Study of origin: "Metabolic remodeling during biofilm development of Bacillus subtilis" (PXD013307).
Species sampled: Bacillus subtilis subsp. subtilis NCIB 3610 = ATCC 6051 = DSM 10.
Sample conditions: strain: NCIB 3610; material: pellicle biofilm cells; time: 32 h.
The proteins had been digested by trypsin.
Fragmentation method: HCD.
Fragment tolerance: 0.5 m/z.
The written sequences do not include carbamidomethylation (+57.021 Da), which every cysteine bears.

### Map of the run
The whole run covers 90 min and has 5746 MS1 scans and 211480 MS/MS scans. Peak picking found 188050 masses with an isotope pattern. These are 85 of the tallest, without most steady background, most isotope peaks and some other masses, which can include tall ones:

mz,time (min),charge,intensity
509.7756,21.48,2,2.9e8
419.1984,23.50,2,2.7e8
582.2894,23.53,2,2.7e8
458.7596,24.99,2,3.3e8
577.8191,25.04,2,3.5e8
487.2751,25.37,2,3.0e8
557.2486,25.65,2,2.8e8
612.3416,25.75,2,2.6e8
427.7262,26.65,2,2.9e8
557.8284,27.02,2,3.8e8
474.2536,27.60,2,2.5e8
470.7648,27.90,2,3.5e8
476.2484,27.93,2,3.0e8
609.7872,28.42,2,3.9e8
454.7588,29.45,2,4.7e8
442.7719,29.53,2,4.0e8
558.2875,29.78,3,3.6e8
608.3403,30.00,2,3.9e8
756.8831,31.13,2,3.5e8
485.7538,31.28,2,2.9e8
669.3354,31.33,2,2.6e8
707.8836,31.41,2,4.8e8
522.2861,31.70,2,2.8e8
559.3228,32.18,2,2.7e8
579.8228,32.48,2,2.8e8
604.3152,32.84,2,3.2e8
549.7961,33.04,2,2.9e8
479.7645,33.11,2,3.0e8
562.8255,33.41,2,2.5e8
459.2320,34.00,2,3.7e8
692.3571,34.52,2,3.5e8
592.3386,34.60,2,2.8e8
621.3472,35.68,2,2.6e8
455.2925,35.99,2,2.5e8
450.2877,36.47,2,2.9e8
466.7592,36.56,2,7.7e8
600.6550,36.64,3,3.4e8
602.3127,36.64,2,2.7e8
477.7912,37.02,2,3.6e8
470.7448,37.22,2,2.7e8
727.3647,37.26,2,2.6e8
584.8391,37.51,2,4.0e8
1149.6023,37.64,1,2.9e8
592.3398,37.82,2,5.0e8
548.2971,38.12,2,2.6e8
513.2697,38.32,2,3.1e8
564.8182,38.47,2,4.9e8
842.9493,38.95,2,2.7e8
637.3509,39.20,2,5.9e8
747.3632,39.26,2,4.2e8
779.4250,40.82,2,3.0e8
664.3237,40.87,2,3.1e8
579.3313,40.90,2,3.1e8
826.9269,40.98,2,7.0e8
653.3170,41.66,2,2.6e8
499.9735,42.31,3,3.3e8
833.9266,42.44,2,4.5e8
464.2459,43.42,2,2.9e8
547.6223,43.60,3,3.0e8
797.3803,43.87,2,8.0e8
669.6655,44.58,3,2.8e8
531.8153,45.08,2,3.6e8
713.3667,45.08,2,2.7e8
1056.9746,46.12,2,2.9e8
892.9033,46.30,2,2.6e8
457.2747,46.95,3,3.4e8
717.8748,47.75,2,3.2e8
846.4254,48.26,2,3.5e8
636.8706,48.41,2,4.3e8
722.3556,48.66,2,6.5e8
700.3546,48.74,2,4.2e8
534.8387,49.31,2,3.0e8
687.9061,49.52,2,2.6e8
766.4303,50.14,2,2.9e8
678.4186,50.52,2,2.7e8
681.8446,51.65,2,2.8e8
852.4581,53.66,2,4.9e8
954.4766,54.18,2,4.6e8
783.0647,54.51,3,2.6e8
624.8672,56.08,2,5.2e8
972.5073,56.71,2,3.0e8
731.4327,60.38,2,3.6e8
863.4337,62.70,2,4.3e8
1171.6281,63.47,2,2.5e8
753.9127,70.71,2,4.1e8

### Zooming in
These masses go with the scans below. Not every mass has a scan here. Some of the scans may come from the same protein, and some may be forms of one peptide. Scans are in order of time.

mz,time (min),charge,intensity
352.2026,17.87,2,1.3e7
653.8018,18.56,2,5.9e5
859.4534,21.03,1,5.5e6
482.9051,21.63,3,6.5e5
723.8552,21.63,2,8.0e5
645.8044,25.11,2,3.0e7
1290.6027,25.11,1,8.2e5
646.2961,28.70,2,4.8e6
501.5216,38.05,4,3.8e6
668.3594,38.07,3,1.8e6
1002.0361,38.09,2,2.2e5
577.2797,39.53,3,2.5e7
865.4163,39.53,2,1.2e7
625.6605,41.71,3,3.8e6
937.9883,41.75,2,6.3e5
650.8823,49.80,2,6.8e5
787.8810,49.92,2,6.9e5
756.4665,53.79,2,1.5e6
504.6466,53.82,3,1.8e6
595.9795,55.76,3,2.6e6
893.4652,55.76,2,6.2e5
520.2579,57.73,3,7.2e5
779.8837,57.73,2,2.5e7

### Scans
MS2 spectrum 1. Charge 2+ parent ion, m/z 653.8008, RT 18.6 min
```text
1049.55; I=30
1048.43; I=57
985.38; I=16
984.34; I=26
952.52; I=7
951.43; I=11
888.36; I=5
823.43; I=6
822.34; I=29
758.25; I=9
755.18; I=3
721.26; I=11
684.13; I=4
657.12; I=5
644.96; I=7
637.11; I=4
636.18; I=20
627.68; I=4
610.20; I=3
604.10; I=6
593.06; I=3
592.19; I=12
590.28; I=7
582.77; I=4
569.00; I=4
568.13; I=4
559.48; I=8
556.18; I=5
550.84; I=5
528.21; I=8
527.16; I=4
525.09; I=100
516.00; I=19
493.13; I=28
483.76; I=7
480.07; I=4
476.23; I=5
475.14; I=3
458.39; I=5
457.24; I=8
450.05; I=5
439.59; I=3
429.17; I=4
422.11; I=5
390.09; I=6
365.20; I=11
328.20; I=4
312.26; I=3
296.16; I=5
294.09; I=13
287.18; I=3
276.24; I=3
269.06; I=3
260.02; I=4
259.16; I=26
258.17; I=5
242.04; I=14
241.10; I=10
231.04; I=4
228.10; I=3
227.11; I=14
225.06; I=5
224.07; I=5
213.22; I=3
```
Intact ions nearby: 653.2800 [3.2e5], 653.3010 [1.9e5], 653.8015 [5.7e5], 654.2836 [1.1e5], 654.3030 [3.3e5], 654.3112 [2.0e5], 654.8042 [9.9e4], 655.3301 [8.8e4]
Matched peaks: 231.04 a3 | 241.10 b3-H2O | 242.04 b3-NH3 | 259.16 b3 | 294.09 y2 | 328.20 a4 | 365.20 y3 | 457.24 a5 | 475.14 y4-H2O | 493.13 y4 | 525.09 y9²⁺ | 568.13 b6-H2O | 592.19 y5 | 593.06 y5 isotope | 721.26 y6 | 822.34 y7 | 823.43 y7 isotope | 951.43 y8 | 952.52 y8 isotope | 1048.43 y9 | 1049.55 y9 isotope
Putative peptide: NGSPETEVQAM[Oxidation]K - near certain
Protein: Cephalosporin-C deacetylase (cah, P94388)

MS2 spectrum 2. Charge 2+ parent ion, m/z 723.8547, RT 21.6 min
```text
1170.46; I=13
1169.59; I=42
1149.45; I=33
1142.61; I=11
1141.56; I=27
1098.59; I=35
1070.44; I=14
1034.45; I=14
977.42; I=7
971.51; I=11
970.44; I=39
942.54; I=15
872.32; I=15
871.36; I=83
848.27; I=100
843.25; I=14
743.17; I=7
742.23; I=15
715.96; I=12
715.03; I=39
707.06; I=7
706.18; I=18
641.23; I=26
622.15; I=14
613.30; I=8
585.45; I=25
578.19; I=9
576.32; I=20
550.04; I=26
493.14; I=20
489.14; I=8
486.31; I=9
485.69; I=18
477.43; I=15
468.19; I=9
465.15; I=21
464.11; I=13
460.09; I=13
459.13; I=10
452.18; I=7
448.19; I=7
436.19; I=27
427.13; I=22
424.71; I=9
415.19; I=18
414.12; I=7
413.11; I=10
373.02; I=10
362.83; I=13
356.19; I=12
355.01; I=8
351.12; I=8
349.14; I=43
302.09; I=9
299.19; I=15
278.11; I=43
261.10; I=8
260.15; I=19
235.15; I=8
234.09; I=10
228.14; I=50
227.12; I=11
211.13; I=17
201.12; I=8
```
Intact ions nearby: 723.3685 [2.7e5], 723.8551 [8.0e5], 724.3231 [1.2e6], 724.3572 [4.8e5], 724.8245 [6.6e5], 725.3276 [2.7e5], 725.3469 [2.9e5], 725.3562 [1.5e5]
Matched peaks: 260.15 y2-H2O | 278.11 y2 | 349.14 y3 | 415.19 b4 | 436.19 b8²⁺ | 459.13 y4-H2O or y8-H2O²⁺ | 468.19 y8²⁺ | 576.32 y5 | 585.45 b11²⁺ | 613.30 a6 | 641.23 b6 | 715.03 parent-H2O²⁺ | 742.23 b7 | 743.17 b7 isotope | 871.36 b8 | 872.32 b8 isotope | 970.44 b9 | 971.51 b9 isotope | 1098.59 b10 | 1141.56 a11 | 1169.59 b11 | 1170.46 b11 isotope
Putative peptide: RNGSPETEVQAMK - near certain
Protein: Cephalosporin-C deacetylase (cah, P94388)

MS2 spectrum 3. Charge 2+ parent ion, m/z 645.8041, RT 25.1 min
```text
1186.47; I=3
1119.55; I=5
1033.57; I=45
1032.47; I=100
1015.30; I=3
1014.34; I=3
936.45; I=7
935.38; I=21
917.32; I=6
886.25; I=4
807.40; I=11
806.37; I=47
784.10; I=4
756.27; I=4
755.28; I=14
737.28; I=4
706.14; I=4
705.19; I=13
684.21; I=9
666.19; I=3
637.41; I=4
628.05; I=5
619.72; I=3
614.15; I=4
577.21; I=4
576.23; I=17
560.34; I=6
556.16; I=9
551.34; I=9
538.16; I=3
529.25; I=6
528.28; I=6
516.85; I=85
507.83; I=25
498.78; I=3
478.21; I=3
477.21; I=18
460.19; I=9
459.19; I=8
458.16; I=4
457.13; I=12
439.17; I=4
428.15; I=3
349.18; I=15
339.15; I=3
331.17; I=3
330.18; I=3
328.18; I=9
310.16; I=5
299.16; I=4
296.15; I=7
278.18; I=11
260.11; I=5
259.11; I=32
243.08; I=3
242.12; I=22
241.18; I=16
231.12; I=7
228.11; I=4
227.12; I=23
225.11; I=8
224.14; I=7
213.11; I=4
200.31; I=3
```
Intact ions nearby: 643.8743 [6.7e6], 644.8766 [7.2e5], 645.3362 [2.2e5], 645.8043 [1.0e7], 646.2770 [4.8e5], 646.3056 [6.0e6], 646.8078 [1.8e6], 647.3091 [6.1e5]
Against scan 1, the neutral mass is about 15.99 Da lighter. Recurring here: scan 1's b3. Moved by the same mass: that scan's y2 to 278.18, y3 to 349.18, y4 to 477.21, y5 to 576.23, y6 to 705.19.
Matched peaks: 231.12 a3 | 241.18 b3-H2O | 242.12 b3-NH3 | 259.11 b3 | 278.18 y2 | 328.18 a4 | 339.15 b4-NH3 | 349.18 y3 | 457.13 a5 | 460.19 y4-NH3 | 477.21 y4 | 478.21 y4 isotope | 507.83 y9-H2O²⁺ | 516.85 y9²⁺ | 551.34 y10-H2O²⁺ | 560.34 y10²⁺ | 576.23 y5 | 577.21 y5 isotope | 705.19 y6 | 706.14 y6 isotope | 806.37 y7 | 807.40 y7 isotope | 917.32 y8-H2O | 935.38 y8 | 936.45 y8 isotope | 1032.47 y9 | 1033.57 y9 isotope | 1119.55 y10
Putative peptide: NGSPETEVQAMK - near certain
Protein: Cephalosporin-C deacetylase (cah, P94388)

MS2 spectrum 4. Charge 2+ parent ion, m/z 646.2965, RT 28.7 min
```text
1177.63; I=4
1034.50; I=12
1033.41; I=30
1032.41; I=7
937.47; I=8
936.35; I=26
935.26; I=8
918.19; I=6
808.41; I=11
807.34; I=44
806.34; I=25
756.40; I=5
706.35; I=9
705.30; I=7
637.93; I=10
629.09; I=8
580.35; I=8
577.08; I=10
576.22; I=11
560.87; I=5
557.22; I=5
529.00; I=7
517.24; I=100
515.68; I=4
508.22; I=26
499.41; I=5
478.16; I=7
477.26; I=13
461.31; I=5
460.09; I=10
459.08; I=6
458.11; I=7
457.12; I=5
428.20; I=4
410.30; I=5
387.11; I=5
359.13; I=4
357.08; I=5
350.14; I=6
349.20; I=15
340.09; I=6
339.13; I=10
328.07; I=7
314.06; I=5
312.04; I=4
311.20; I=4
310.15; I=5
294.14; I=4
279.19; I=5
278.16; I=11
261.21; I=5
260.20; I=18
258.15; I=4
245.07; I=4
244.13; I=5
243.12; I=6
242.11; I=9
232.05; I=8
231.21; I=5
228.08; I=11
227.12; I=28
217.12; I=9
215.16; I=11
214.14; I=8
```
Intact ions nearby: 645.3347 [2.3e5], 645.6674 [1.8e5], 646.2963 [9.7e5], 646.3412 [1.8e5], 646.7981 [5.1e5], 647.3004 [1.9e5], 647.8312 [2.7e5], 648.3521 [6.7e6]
Matched peaks: 232.05 a3 | 242.11 b3-H2O | 260.20 b3 or y2-H2O | 278.16 y2 | 339.13 b4-H2O | 349.20 y3 | 357.08 b4 | 458.11 a5 | 477.26 y4 | 517.24 y9²⁺ | 576.22 y5 | 705.30 y6 | 806.34 y7 | 935.26 y8 | 1032.41 y9
Putative peptide: N[Deamidated]GSPETEVQAMK - long shot or NGSPETEVQ[Deamidated]AMK - long shot
The fragments leave the site open.
Protein: Cephalosporin-C deacetylase (cah, P94388), if the peptide is right

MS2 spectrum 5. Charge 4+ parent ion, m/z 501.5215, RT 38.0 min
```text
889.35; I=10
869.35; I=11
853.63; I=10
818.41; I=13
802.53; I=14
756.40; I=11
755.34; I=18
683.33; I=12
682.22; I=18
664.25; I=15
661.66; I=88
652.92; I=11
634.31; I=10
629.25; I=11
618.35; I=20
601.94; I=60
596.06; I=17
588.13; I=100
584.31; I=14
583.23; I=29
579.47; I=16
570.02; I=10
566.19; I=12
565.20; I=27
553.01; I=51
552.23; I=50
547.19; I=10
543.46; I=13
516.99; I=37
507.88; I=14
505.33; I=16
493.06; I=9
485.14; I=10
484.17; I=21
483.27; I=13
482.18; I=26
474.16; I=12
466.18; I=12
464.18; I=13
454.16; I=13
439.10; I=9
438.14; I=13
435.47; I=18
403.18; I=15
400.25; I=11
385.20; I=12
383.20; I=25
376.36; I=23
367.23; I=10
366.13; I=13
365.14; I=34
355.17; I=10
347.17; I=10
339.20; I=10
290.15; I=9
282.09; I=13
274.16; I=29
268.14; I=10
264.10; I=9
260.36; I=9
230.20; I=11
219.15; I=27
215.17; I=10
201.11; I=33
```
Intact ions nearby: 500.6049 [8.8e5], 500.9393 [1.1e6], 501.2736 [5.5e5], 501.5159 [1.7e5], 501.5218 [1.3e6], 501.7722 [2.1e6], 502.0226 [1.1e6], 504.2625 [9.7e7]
Matched peaks: 201.11 b2 | 376.36 y3 | 464.18 b5-H2O | 482.18 b5 | 505.33 y4 | 516.99 y8²⁺ | 552.23 y9²⁺ | 583.23 b6 | 584.31 b6 isotope | 588.13 y10²⁺ | 601.94 y16³⁺ | 618.35 y5 | 661.66 y11²⁺ | 755.34 y6 | 756.40 y6 isotope | 853.63 y15²⁺ | 869.35 y7
Putative peptide: VTPPSTVFAAYNHLETKK - near certain
Protein: Cephalosporin-C deacetylase (cah, P94388)

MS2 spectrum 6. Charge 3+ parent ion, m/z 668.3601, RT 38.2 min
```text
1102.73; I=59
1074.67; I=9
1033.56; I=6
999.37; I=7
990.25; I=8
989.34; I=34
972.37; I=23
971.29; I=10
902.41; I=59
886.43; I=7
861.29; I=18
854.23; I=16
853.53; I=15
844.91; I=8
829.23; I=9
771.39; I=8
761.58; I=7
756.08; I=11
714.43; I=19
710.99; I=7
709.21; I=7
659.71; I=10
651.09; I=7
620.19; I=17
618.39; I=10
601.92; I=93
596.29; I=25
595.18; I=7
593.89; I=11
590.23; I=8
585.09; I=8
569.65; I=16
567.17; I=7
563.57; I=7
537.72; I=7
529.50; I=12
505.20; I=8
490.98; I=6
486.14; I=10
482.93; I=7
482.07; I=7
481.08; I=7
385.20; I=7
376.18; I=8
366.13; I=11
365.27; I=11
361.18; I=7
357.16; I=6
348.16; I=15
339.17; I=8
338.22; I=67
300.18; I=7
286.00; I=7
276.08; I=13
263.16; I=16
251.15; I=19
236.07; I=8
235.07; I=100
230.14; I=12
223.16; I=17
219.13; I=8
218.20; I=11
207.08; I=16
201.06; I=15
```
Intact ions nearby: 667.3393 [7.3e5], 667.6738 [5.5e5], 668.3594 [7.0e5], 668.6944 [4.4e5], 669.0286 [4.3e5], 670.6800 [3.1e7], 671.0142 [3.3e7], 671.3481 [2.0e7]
The same neutral mass as scan 5, at another charge and at about the same time. The peaks in common include that scan's b2, y3, y4, y5, y15²⁺ and y16³⁺.
Matched peaks: 201.06 b2 | 376.18 y3 | 486.14 b10²⁺ | 505.20 y4 | 569.65 y15³⁺ | 601.92 y16³⁺ | 618.39 y5 | 710.99 y12²⁺ | 761.58 y13²⁺ | 853.53 y15²⁺ | 902.41 y16²⁺
Putative peptide: VTPPSTVFAAYNHLETKK - very likely
Protein: Cephalosporin-C deacetylase (cah, P94388)

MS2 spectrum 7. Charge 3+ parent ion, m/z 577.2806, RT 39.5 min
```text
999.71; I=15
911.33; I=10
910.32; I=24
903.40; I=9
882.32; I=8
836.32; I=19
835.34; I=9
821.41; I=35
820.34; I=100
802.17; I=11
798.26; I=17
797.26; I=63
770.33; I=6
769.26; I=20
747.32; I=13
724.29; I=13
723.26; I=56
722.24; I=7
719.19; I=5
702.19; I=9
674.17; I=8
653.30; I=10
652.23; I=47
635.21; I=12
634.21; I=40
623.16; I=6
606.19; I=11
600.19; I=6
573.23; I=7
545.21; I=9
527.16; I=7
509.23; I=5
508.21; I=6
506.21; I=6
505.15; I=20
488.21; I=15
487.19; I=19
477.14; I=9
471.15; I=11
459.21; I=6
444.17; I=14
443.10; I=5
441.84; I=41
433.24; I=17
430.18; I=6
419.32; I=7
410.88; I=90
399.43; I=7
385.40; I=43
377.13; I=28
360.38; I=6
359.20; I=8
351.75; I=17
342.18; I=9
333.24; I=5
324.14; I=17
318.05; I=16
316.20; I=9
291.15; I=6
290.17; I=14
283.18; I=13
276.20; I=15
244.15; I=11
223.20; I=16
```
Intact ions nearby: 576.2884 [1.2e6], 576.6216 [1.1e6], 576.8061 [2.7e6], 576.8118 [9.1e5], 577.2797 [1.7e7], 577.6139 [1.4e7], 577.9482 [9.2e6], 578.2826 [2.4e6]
Matched peaks: 276.20 y2 | 359.20 y3-H2O | 377.13 y3 | 410.88 y7²⁺ | 477.14 a4 | 487.19 y4-H2O or b4-H2O | 505.15 y4 or b4 | 606.19 a5 | 634.21 b5 | 652.23 y5 | 653.30 y5 isotope | 723.26 y6 | 724.29 y6 isotope | 769.26 a6 | 797.26 b6 | 798.26 b6 isotope | 820.34 y7 | 821.41 y7 isotope | 910.32 b7 | 911.33 b7 isotope
Putative peptide: YFGHEYIPAFQTEK - near certain
Protein: Cephalosporin-C deacetylase (cah, P94388)

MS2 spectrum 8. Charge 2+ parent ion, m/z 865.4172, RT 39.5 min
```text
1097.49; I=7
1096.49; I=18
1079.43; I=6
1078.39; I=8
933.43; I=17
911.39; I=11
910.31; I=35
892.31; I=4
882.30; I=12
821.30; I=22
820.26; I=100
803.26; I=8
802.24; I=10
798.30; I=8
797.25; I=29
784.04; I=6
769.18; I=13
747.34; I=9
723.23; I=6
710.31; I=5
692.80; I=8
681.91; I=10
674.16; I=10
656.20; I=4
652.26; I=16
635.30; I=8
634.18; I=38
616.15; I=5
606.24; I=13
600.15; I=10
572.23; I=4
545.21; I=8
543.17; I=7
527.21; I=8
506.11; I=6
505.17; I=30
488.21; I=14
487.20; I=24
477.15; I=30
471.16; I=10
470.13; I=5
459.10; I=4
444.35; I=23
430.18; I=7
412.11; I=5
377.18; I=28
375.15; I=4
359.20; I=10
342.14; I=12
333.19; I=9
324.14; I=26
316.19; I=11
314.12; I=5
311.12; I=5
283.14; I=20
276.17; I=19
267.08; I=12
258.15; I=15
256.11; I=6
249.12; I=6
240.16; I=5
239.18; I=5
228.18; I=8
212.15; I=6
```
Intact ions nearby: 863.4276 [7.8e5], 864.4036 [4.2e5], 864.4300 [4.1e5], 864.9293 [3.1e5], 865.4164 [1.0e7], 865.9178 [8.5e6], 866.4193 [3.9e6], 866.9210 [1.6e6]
Same neutral mass as scan 7, in a different charge state and at about the same time. Shared peaks include that scan's b5, b6, b7, y2, y3, y5, y6 and y7.
Matched peaks: 258.15 y2-H2O | 276.17 y2 | 283.14 a2 | 311.12 b2 | 359.20 y3-H2O | 377.18 y3 | 477.15 a4 | 487.20 y4-H2O or b4-H2O | 505.17 y4 or b4 | 606.24 a5 | 616.15 b5-H2O | 634.18 b5 | 635.30 b5 isotope | 652.26 y5 | 681.91 y11²⁺ | 710.31 y12²⁺ | 723.23 y6 | 769.18 a6 | 797.25 b6 | 798.30 b6 isotope | 820.26 y7 | 821.30 y7 isotope | 882.30 a7 | 892.31 b7-H2O | 910.31 b7 | 911.39 b7 isotope | 933.43 y8 | 1078.39 b9 | 1096.49 y9 | 1097.49 y9 isotope
Putative peptide: YFGHEYIPAFQTEK - near certain
Protein: Cephalosporin-C deacetylase (cah, P94388)

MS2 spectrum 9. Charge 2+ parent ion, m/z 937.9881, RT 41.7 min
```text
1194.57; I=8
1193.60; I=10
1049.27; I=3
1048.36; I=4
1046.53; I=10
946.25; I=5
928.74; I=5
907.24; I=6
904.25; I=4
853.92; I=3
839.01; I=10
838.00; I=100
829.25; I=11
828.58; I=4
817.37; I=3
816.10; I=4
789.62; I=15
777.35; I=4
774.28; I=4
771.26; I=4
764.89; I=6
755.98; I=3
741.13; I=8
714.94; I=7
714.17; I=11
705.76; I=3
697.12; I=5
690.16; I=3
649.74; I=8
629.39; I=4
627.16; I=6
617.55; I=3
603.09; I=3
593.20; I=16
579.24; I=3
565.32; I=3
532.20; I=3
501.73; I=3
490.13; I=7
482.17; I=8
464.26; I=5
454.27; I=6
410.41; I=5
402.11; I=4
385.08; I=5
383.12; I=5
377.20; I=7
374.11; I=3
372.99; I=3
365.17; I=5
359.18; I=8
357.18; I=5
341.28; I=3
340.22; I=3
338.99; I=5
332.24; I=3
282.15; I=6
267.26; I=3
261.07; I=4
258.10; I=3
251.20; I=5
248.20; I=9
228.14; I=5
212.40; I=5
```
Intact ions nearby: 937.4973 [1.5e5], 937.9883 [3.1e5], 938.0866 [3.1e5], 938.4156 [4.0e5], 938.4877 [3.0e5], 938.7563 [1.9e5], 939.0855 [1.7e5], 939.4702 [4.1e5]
Relative to scan 5, this peptide measures about 128.10 Da lighter. Shared peaks include that scan's b5. Shifted by that mass, divided by the ion's charge: scan 5's y3 to 248.20 (y2 here), y5 to 490.13 (y4 here), y6 to 627.16 (y5 here), y15²⁺ to 789.62 (y14²⁺ here).
Matched peaks: 248.20 y2 | 359.18 y3-H2O | 454.27 a5 | 464.26 b5-H2O | 482.17 b5 | 490.13 y4 | 565.32 b6-H2O | 627.16 y5 | 789.62 y14²⁺ | 829.25 b8 | 838.00 y15²⁺ | 904.25 y7 | 1046.53 y9 | 1193.60 y10 | 1194.57 y10 isotope
Putative peptide: VTPPSTVFAAYNHLETK - near certain
Protein: Cephalosporin-C deacetylase (cah, P94388)

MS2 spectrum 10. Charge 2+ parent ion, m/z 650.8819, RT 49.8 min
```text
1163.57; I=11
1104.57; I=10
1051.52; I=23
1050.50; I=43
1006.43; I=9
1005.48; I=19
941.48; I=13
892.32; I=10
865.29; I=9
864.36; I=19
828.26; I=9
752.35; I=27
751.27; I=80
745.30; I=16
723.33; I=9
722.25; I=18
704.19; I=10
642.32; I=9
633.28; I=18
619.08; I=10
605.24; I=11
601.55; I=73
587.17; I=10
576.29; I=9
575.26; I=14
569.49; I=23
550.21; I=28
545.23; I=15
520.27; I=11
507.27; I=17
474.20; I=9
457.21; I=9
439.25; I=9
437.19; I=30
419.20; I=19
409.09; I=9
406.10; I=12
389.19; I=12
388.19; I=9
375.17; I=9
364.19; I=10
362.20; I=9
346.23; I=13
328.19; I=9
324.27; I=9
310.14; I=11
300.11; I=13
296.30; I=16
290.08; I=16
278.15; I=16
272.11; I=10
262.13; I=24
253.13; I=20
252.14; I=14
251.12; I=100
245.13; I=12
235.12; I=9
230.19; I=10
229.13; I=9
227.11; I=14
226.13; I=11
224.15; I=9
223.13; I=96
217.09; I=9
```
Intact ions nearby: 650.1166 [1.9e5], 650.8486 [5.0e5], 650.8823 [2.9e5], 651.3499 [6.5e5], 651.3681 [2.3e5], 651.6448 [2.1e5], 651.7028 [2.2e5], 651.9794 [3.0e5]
Matched peaks: 262.13 y2 | 278.15 b3-H2O | 296.30 b3 | 375.17 y3 | 409.09 b4 | 545.23 y5 | 601.55 y11²⁺ | 745.30 y7 | 892.32 y8 | 1005.48 y9 | 1006.43 y9 isotope | 1104.57 y10
Putative peptide: VPVLM[Oxidation]SIGLIDK - near certain
Protein: Cephalosporin-C deacetylase (cah, P94388)

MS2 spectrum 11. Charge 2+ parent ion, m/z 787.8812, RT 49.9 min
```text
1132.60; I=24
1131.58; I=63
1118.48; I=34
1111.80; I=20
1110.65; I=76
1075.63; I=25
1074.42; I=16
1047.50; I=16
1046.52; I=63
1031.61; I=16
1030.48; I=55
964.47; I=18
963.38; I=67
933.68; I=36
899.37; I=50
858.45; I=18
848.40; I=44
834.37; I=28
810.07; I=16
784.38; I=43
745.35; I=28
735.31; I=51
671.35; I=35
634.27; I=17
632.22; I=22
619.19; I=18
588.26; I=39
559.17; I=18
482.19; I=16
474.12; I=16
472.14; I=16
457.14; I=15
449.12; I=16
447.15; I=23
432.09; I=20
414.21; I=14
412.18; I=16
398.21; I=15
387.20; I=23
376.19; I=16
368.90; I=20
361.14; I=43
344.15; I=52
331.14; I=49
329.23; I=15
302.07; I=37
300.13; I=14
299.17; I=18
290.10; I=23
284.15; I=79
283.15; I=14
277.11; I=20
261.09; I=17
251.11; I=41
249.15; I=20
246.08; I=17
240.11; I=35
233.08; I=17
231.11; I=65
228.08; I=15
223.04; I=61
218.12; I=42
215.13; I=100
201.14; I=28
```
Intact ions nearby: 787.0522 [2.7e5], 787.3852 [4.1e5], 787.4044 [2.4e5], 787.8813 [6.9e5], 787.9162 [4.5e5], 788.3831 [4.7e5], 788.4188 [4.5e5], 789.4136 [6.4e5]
Matched peaks: 215.13 b2 | 284.15 b3-H2O | 290.10 y2 | 302.07 b3 | 361.14 y3 | 447.15 b4-H2O | 474.12 y4 | 482.19 y8²⁺ | 588.26 y5 | 735.31 y6 | 848.40 y7 | 963.38 y8 | 964.47 y8 isotope | 1110.65 y9 | 1111.80 y9 isotope
Putative peptide: TLSYFDIM[Oxidation]NLADR - near certain
Protein: Cephalosporin-C deacetylase (cah, P94388)

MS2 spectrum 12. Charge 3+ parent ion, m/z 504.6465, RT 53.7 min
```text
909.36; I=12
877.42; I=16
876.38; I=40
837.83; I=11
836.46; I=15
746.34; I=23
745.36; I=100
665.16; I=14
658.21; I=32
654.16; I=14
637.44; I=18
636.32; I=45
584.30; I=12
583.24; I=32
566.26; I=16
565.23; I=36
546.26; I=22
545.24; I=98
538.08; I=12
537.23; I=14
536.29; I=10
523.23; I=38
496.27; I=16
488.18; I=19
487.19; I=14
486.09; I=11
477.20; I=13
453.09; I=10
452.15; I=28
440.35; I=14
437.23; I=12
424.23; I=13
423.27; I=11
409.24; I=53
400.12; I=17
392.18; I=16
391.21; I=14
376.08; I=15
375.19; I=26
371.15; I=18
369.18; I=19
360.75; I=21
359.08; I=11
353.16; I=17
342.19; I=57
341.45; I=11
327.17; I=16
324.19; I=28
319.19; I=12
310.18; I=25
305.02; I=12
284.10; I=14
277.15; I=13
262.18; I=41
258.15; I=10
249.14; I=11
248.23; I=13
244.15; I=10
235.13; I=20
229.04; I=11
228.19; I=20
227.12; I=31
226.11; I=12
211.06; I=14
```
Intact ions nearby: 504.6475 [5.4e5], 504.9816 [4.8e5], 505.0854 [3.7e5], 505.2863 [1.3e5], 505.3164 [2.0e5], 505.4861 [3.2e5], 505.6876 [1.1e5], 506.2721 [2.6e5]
Matched peaks: 211.06 b2-NH3 | 262.18 y2 or b5²⁺ | 327.17 b3 | 375.19 y3 or b7-H2O²⁺ | 424.23 b4 | 488.18 y4 | 523.23 b5 | 545.24 y5 | 546.26 y5 isotope | 636.32 b6 | 637.44 b6 isotope | 658.21 y6 | 745.36 y7 | 746.34 y7 isotope | 836.46 b8-H2O | 876.38 y8 | 877.42 y8 isotope
Putative peptide: VKVPVLMSIGLIDK - near certain
Protein: Cephalosporin-C deacetylase (cah, P94388)

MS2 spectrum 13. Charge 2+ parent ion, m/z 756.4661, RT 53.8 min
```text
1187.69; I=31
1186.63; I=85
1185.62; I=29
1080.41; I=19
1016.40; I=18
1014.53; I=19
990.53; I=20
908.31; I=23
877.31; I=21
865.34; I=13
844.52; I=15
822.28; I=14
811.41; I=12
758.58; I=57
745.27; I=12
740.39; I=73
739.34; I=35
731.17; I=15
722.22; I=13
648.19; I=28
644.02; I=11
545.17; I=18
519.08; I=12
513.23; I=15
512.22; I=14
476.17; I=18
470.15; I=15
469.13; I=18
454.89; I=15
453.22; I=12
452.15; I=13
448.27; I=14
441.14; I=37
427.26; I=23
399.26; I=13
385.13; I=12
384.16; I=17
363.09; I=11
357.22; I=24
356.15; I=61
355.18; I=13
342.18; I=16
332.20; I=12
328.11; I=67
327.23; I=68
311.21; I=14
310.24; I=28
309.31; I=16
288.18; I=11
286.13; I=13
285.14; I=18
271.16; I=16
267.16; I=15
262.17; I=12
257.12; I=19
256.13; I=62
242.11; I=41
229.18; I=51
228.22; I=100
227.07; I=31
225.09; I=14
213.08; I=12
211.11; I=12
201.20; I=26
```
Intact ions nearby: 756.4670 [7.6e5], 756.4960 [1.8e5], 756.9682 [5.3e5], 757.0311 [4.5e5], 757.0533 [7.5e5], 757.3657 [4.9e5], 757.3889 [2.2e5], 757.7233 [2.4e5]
Matched peaks: 211.11 b2-NH3 | 228.22 b2 | 262.17 y2 | 309.31 b3-H2O | 310.24 b3-NH3 | 327.23 b3 | 545.17 y5 or y10²⁺ | 745.27 y7 | 1185.62 y11
Putative peptide: VKVPVLMSIGLIDK - very likely
Protein: Cephalosporin-C deacetylase (cah, P94388)

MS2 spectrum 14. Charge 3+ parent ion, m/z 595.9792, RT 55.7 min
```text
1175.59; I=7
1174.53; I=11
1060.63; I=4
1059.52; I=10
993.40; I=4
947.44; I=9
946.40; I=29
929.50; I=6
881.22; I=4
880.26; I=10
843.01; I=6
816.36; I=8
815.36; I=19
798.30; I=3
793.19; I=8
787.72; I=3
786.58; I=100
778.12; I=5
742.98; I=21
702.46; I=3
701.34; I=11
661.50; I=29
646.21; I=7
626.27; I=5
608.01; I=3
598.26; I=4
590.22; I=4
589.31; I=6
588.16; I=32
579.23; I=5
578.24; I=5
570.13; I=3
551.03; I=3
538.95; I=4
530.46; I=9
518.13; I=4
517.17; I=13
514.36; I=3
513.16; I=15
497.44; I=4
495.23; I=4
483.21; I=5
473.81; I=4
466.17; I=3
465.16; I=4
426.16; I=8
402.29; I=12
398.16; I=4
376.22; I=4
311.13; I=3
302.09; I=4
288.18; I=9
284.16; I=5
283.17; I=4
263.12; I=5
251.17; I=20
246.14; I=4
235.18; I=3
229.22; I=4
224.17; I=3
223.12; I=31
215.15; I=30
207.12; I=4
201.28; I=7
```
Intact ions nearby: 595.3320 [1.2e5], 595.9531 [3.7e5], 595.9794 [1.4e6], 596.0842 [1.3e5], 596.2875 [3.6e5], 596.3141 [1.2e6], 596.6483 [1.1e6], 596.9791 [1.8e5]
Compared with scan 11, this peptide measures about 211.17 Da heavier. Shared peaks include that scan's b2 and b3. Moved by the same mass: scan 11's y6 to 946.40 (y8 here), y7 to 1059.52 (y9 here), y8 to 1174.53 (y10 here).
Matched peaks: 215.15 b2 | 246.14 y2 | 284.16 b3-H2O | 302.09 b3 | 402.29 y3 | 465.16 b4 | 473.81 y8²⁺ | 517.17 y4 | 518.13 y4 isotope | 530.46 y9²⁺ | 588.16 y5 | 589.31 y5 isotope | 626.27 b11-H2O²⁺ | 661.50 y11²⁺ | 701.34 y6 | 702.46 y6 isotope | 742.98 y12²⁺ | 786.58 y13²⁺ | 815.36 y7 | 816.36 y7 isotope | 843.01 y14²⁺ | 946.40 y8 | 947.44 y8 isotope | 1059.52 y9 | 1060.63 y9 isotope | 1174.53 y10 | 1175.59 y10 isotope
Putative peptide: TLSYFDIMNLADRVK - near certain
Protein: Cephalosporin-C deacetylase (cah, P94388)

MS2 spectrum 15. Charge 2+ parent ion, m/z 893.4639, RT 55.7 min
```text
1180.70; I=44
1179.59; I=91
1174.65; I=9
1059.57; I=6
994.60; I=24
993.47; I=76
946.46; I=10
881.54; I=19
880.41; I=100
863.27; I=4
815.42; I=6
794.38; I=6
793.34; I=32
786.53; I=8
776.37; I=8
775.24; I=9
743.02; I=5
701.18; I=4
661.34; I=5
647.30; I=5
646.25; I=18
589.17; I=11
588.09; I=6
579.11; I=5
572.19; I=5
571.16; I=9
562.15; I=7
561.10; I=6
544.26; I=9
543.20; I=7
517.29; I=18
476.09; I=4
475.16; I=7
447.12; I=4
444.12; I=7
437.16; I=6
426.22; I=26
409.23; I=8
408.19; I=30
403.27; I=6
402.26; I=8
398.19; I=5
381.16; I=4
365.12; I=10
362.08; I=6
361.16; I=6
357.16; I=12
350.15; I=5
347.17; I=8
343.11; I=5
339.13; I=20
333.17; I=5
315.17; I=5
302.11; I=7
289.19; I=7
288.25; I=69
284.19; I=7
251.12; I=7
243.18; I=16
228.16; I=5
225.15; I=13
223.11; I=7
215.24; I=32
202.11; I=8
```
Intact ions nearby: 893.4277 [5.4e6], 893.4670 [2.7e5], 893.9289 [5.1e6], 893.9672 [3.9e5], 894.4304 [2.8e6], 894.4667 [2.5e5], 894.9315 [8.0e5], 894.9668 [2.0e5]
The same neutral mass as scan 14, at another charge and at about the same time. Recurring here: scan 14's y4, y7, y8, y9, y10, y11²⁺, y12²⁺ and y13²⁺.
Matched peaks: 215.24 b2 | 228.16 y2-H2O | 284.19 b3-H2O | 302.11 b3 | 402.26 y3 | 408.19 y7²⁺ | 437.16 a4 | 447.12 b4-H2O | 517.29 y4 | 661.34 y11²⁺ | 743.02 y12²⁺ | 786.53 y13²⁺ | 815.42 y7 | 946.46 y8 | 1059.57 y9 | 1174.65 y10
Putative peptide: TLSYFDIMNLADRVK - near certain
Protein: Cephalosporin-C deacetylase (cah, P94388)

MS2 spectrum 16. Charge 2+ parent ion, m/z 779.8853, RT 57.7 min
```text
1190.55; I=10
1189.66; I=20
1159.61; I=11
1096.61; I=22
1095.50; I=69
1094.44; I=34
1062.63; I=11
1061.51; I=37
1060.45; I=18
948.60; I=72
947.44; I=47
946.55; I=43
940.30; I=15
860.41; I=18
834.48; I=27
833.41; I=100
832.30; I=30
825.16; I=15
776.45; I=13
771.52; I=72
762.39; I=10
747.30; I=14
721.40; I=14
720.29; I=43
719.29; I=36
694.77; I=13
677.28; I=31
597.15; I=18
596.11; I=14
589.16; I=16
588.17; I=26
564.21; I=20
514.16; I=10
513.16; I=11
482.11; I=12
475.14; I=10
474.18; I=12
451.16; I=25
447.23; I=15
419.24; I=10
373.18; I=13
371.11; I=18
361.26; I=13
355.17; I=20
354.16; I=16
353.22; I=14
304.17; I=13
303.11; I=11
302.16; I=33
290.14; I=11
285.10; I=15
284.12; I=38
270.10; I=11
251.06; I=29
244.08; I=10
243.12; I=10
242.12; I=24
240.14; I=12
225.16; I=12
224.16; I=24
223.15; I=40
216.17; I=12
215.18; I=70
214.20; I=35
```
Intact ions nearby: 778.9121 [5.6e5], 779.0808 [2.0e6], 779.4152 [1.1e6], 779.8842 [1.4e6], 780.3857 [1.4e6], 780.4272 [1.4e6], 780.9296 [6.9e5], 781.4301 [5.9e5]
Against scan 11, the neutral mass is about 15.99 Da lighter. Recurring here: scan 11's b2, b3, y2, y3, y4 and y5. Shifted by that mass: that scan's y6 to 719.29, y7 to 832.30, y8 to 947.44, y9 to 1094.44.
Matched peaks: 215.18 b2 | 284.12 b3-H2O | 290.14 y2 | 302.16 b3 | 361.26 y3 | 447.23 b4-H2O | 474.18 y4 | 588.17 y5 | 719.29 y6 | 832.30 y7 | 947.44 y8 | 1094.44 y9
Putative peptide: TLSYFDIMNLADR - near certain
Protein: Cephalosporin-C deacetylase (cah, P94388)

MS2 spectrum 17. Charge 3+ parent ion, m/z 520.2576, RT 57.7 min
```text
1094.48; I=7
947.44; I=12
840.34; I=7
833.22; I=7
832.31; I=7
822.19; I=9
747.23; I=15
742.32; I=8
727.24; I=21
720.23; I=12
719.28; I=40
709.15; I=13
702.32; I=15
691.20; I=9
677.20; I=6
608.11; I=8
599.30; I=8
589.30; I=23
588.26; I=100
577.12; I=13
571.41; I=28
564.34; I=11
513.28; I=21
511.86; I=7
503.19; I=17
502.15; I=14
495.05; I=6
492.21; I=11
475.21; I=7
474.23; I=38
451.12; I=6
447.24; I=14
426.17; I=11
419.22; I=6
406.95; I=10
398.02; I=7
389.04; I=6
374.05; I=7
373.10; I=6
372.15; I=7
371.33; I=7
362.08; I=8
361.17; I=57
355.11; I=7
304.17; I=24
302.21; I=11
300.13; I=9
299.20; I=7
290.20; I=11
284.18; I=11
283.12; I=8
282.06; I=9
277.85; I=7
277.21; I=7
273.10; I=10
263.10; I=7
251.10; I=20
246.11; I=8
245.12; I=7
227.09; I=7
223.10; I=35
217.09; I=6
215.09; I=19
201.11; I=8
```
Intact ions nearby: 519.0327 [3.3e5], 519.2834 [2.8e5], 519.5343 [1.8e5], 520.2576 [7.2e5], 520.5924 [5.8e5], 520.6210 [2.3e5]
The same neutral mass as scan 16, in a different charge state and at about the same time. The peaks in common include that scan's y2, y3, y4, y5, y6, y7, y8 and y9.
Matched peaks: 215.09 b2 | 273.10 y2-NH3 | 284.18 b3-H2O | 290.20 y2 | 302.21 b3 | 355.11 b6-H2O²⁺ | 361.17 y3 | 362.08 y3 isotope | 447.24 b4-H2O | 474.23 y4 | 475.21 y4 isotope | 588.26 y5 | 589.30 y5 isotope | 702.32 y6-NH3 | 719.28 y6 | 720.23 y6 isotope | 727.24 b6 | 832.31 y7 | 840.34 b7 | 947.44 y8 | 1094.48 y9
Putative peptide: TLSYFDIMNLADR - near certain
Protein: Cephalosporin-C deacetylase (cah, P94388)

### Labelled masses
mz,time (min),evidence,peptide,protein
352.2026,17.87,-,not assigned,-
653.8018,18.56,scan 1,NGSPETEVQAM[Oxidation]K,cah
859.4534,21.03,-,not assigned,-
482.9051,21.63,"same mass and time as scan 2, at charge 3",RNGSPETEVQAMK,cah
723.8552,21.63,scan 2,RNGSPETEVQAMK,cah
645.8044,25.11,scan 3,NGSPETEVQAMK,cah
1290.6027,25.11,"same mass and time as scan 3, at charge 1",NGSPETEVQAMK,cah
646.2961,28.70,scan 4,N[Deamidated]GSPETEVQAMK (only a guess),"cah, if the peptide is right"
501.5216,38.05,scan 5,VTPPSTVFAAYNHLETKK,cah
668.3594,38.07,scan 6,VTPPSTVFAAYNHLETKK,cah
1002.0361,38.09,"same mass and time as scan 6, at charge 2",VTPPSTVFAAYNHLETKK,cah
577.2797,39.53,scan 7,YFGHEYIPAFQTEK,cah
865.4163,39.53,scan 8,YFGHEYIPAFQTEK,cah
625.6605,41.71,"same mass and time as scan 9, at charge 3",VTPPSTVFAAYNHLETK,cah
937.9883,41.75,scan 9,VTPPSTVFAAYNHLETK,cah
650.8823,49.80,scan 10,VPVLM[Oxidation]SIGLIDK,cah
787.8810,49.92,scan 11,TLSYFDIM[Oxidation]NLADR,cah
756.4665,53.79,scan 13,VKVPVLMSIGLIDK,cah
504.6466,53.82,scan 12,VKVPVLMSIGLIDK,cah
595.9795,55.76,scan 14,TLSYFDIMNLADRVK,cah
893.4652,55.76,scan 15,TLSYFDIMNLADRVK,cah
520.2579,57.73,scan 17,TLSYFDIMNLADR,cah
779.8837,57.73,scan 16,TLSYFDIMNLADR,cah

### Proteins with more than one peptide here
- Scans 1, 2, 3, 5, 6, 7, 8, 9, 10, 11, 12, 13, 14, 15, 16 and 17: 9 peptides of Cephalosporin-C deacetylase (cah, P94388). These scans cover residues 231-288 and 295-308 of its 318 residues. Scan 4 may belong here too.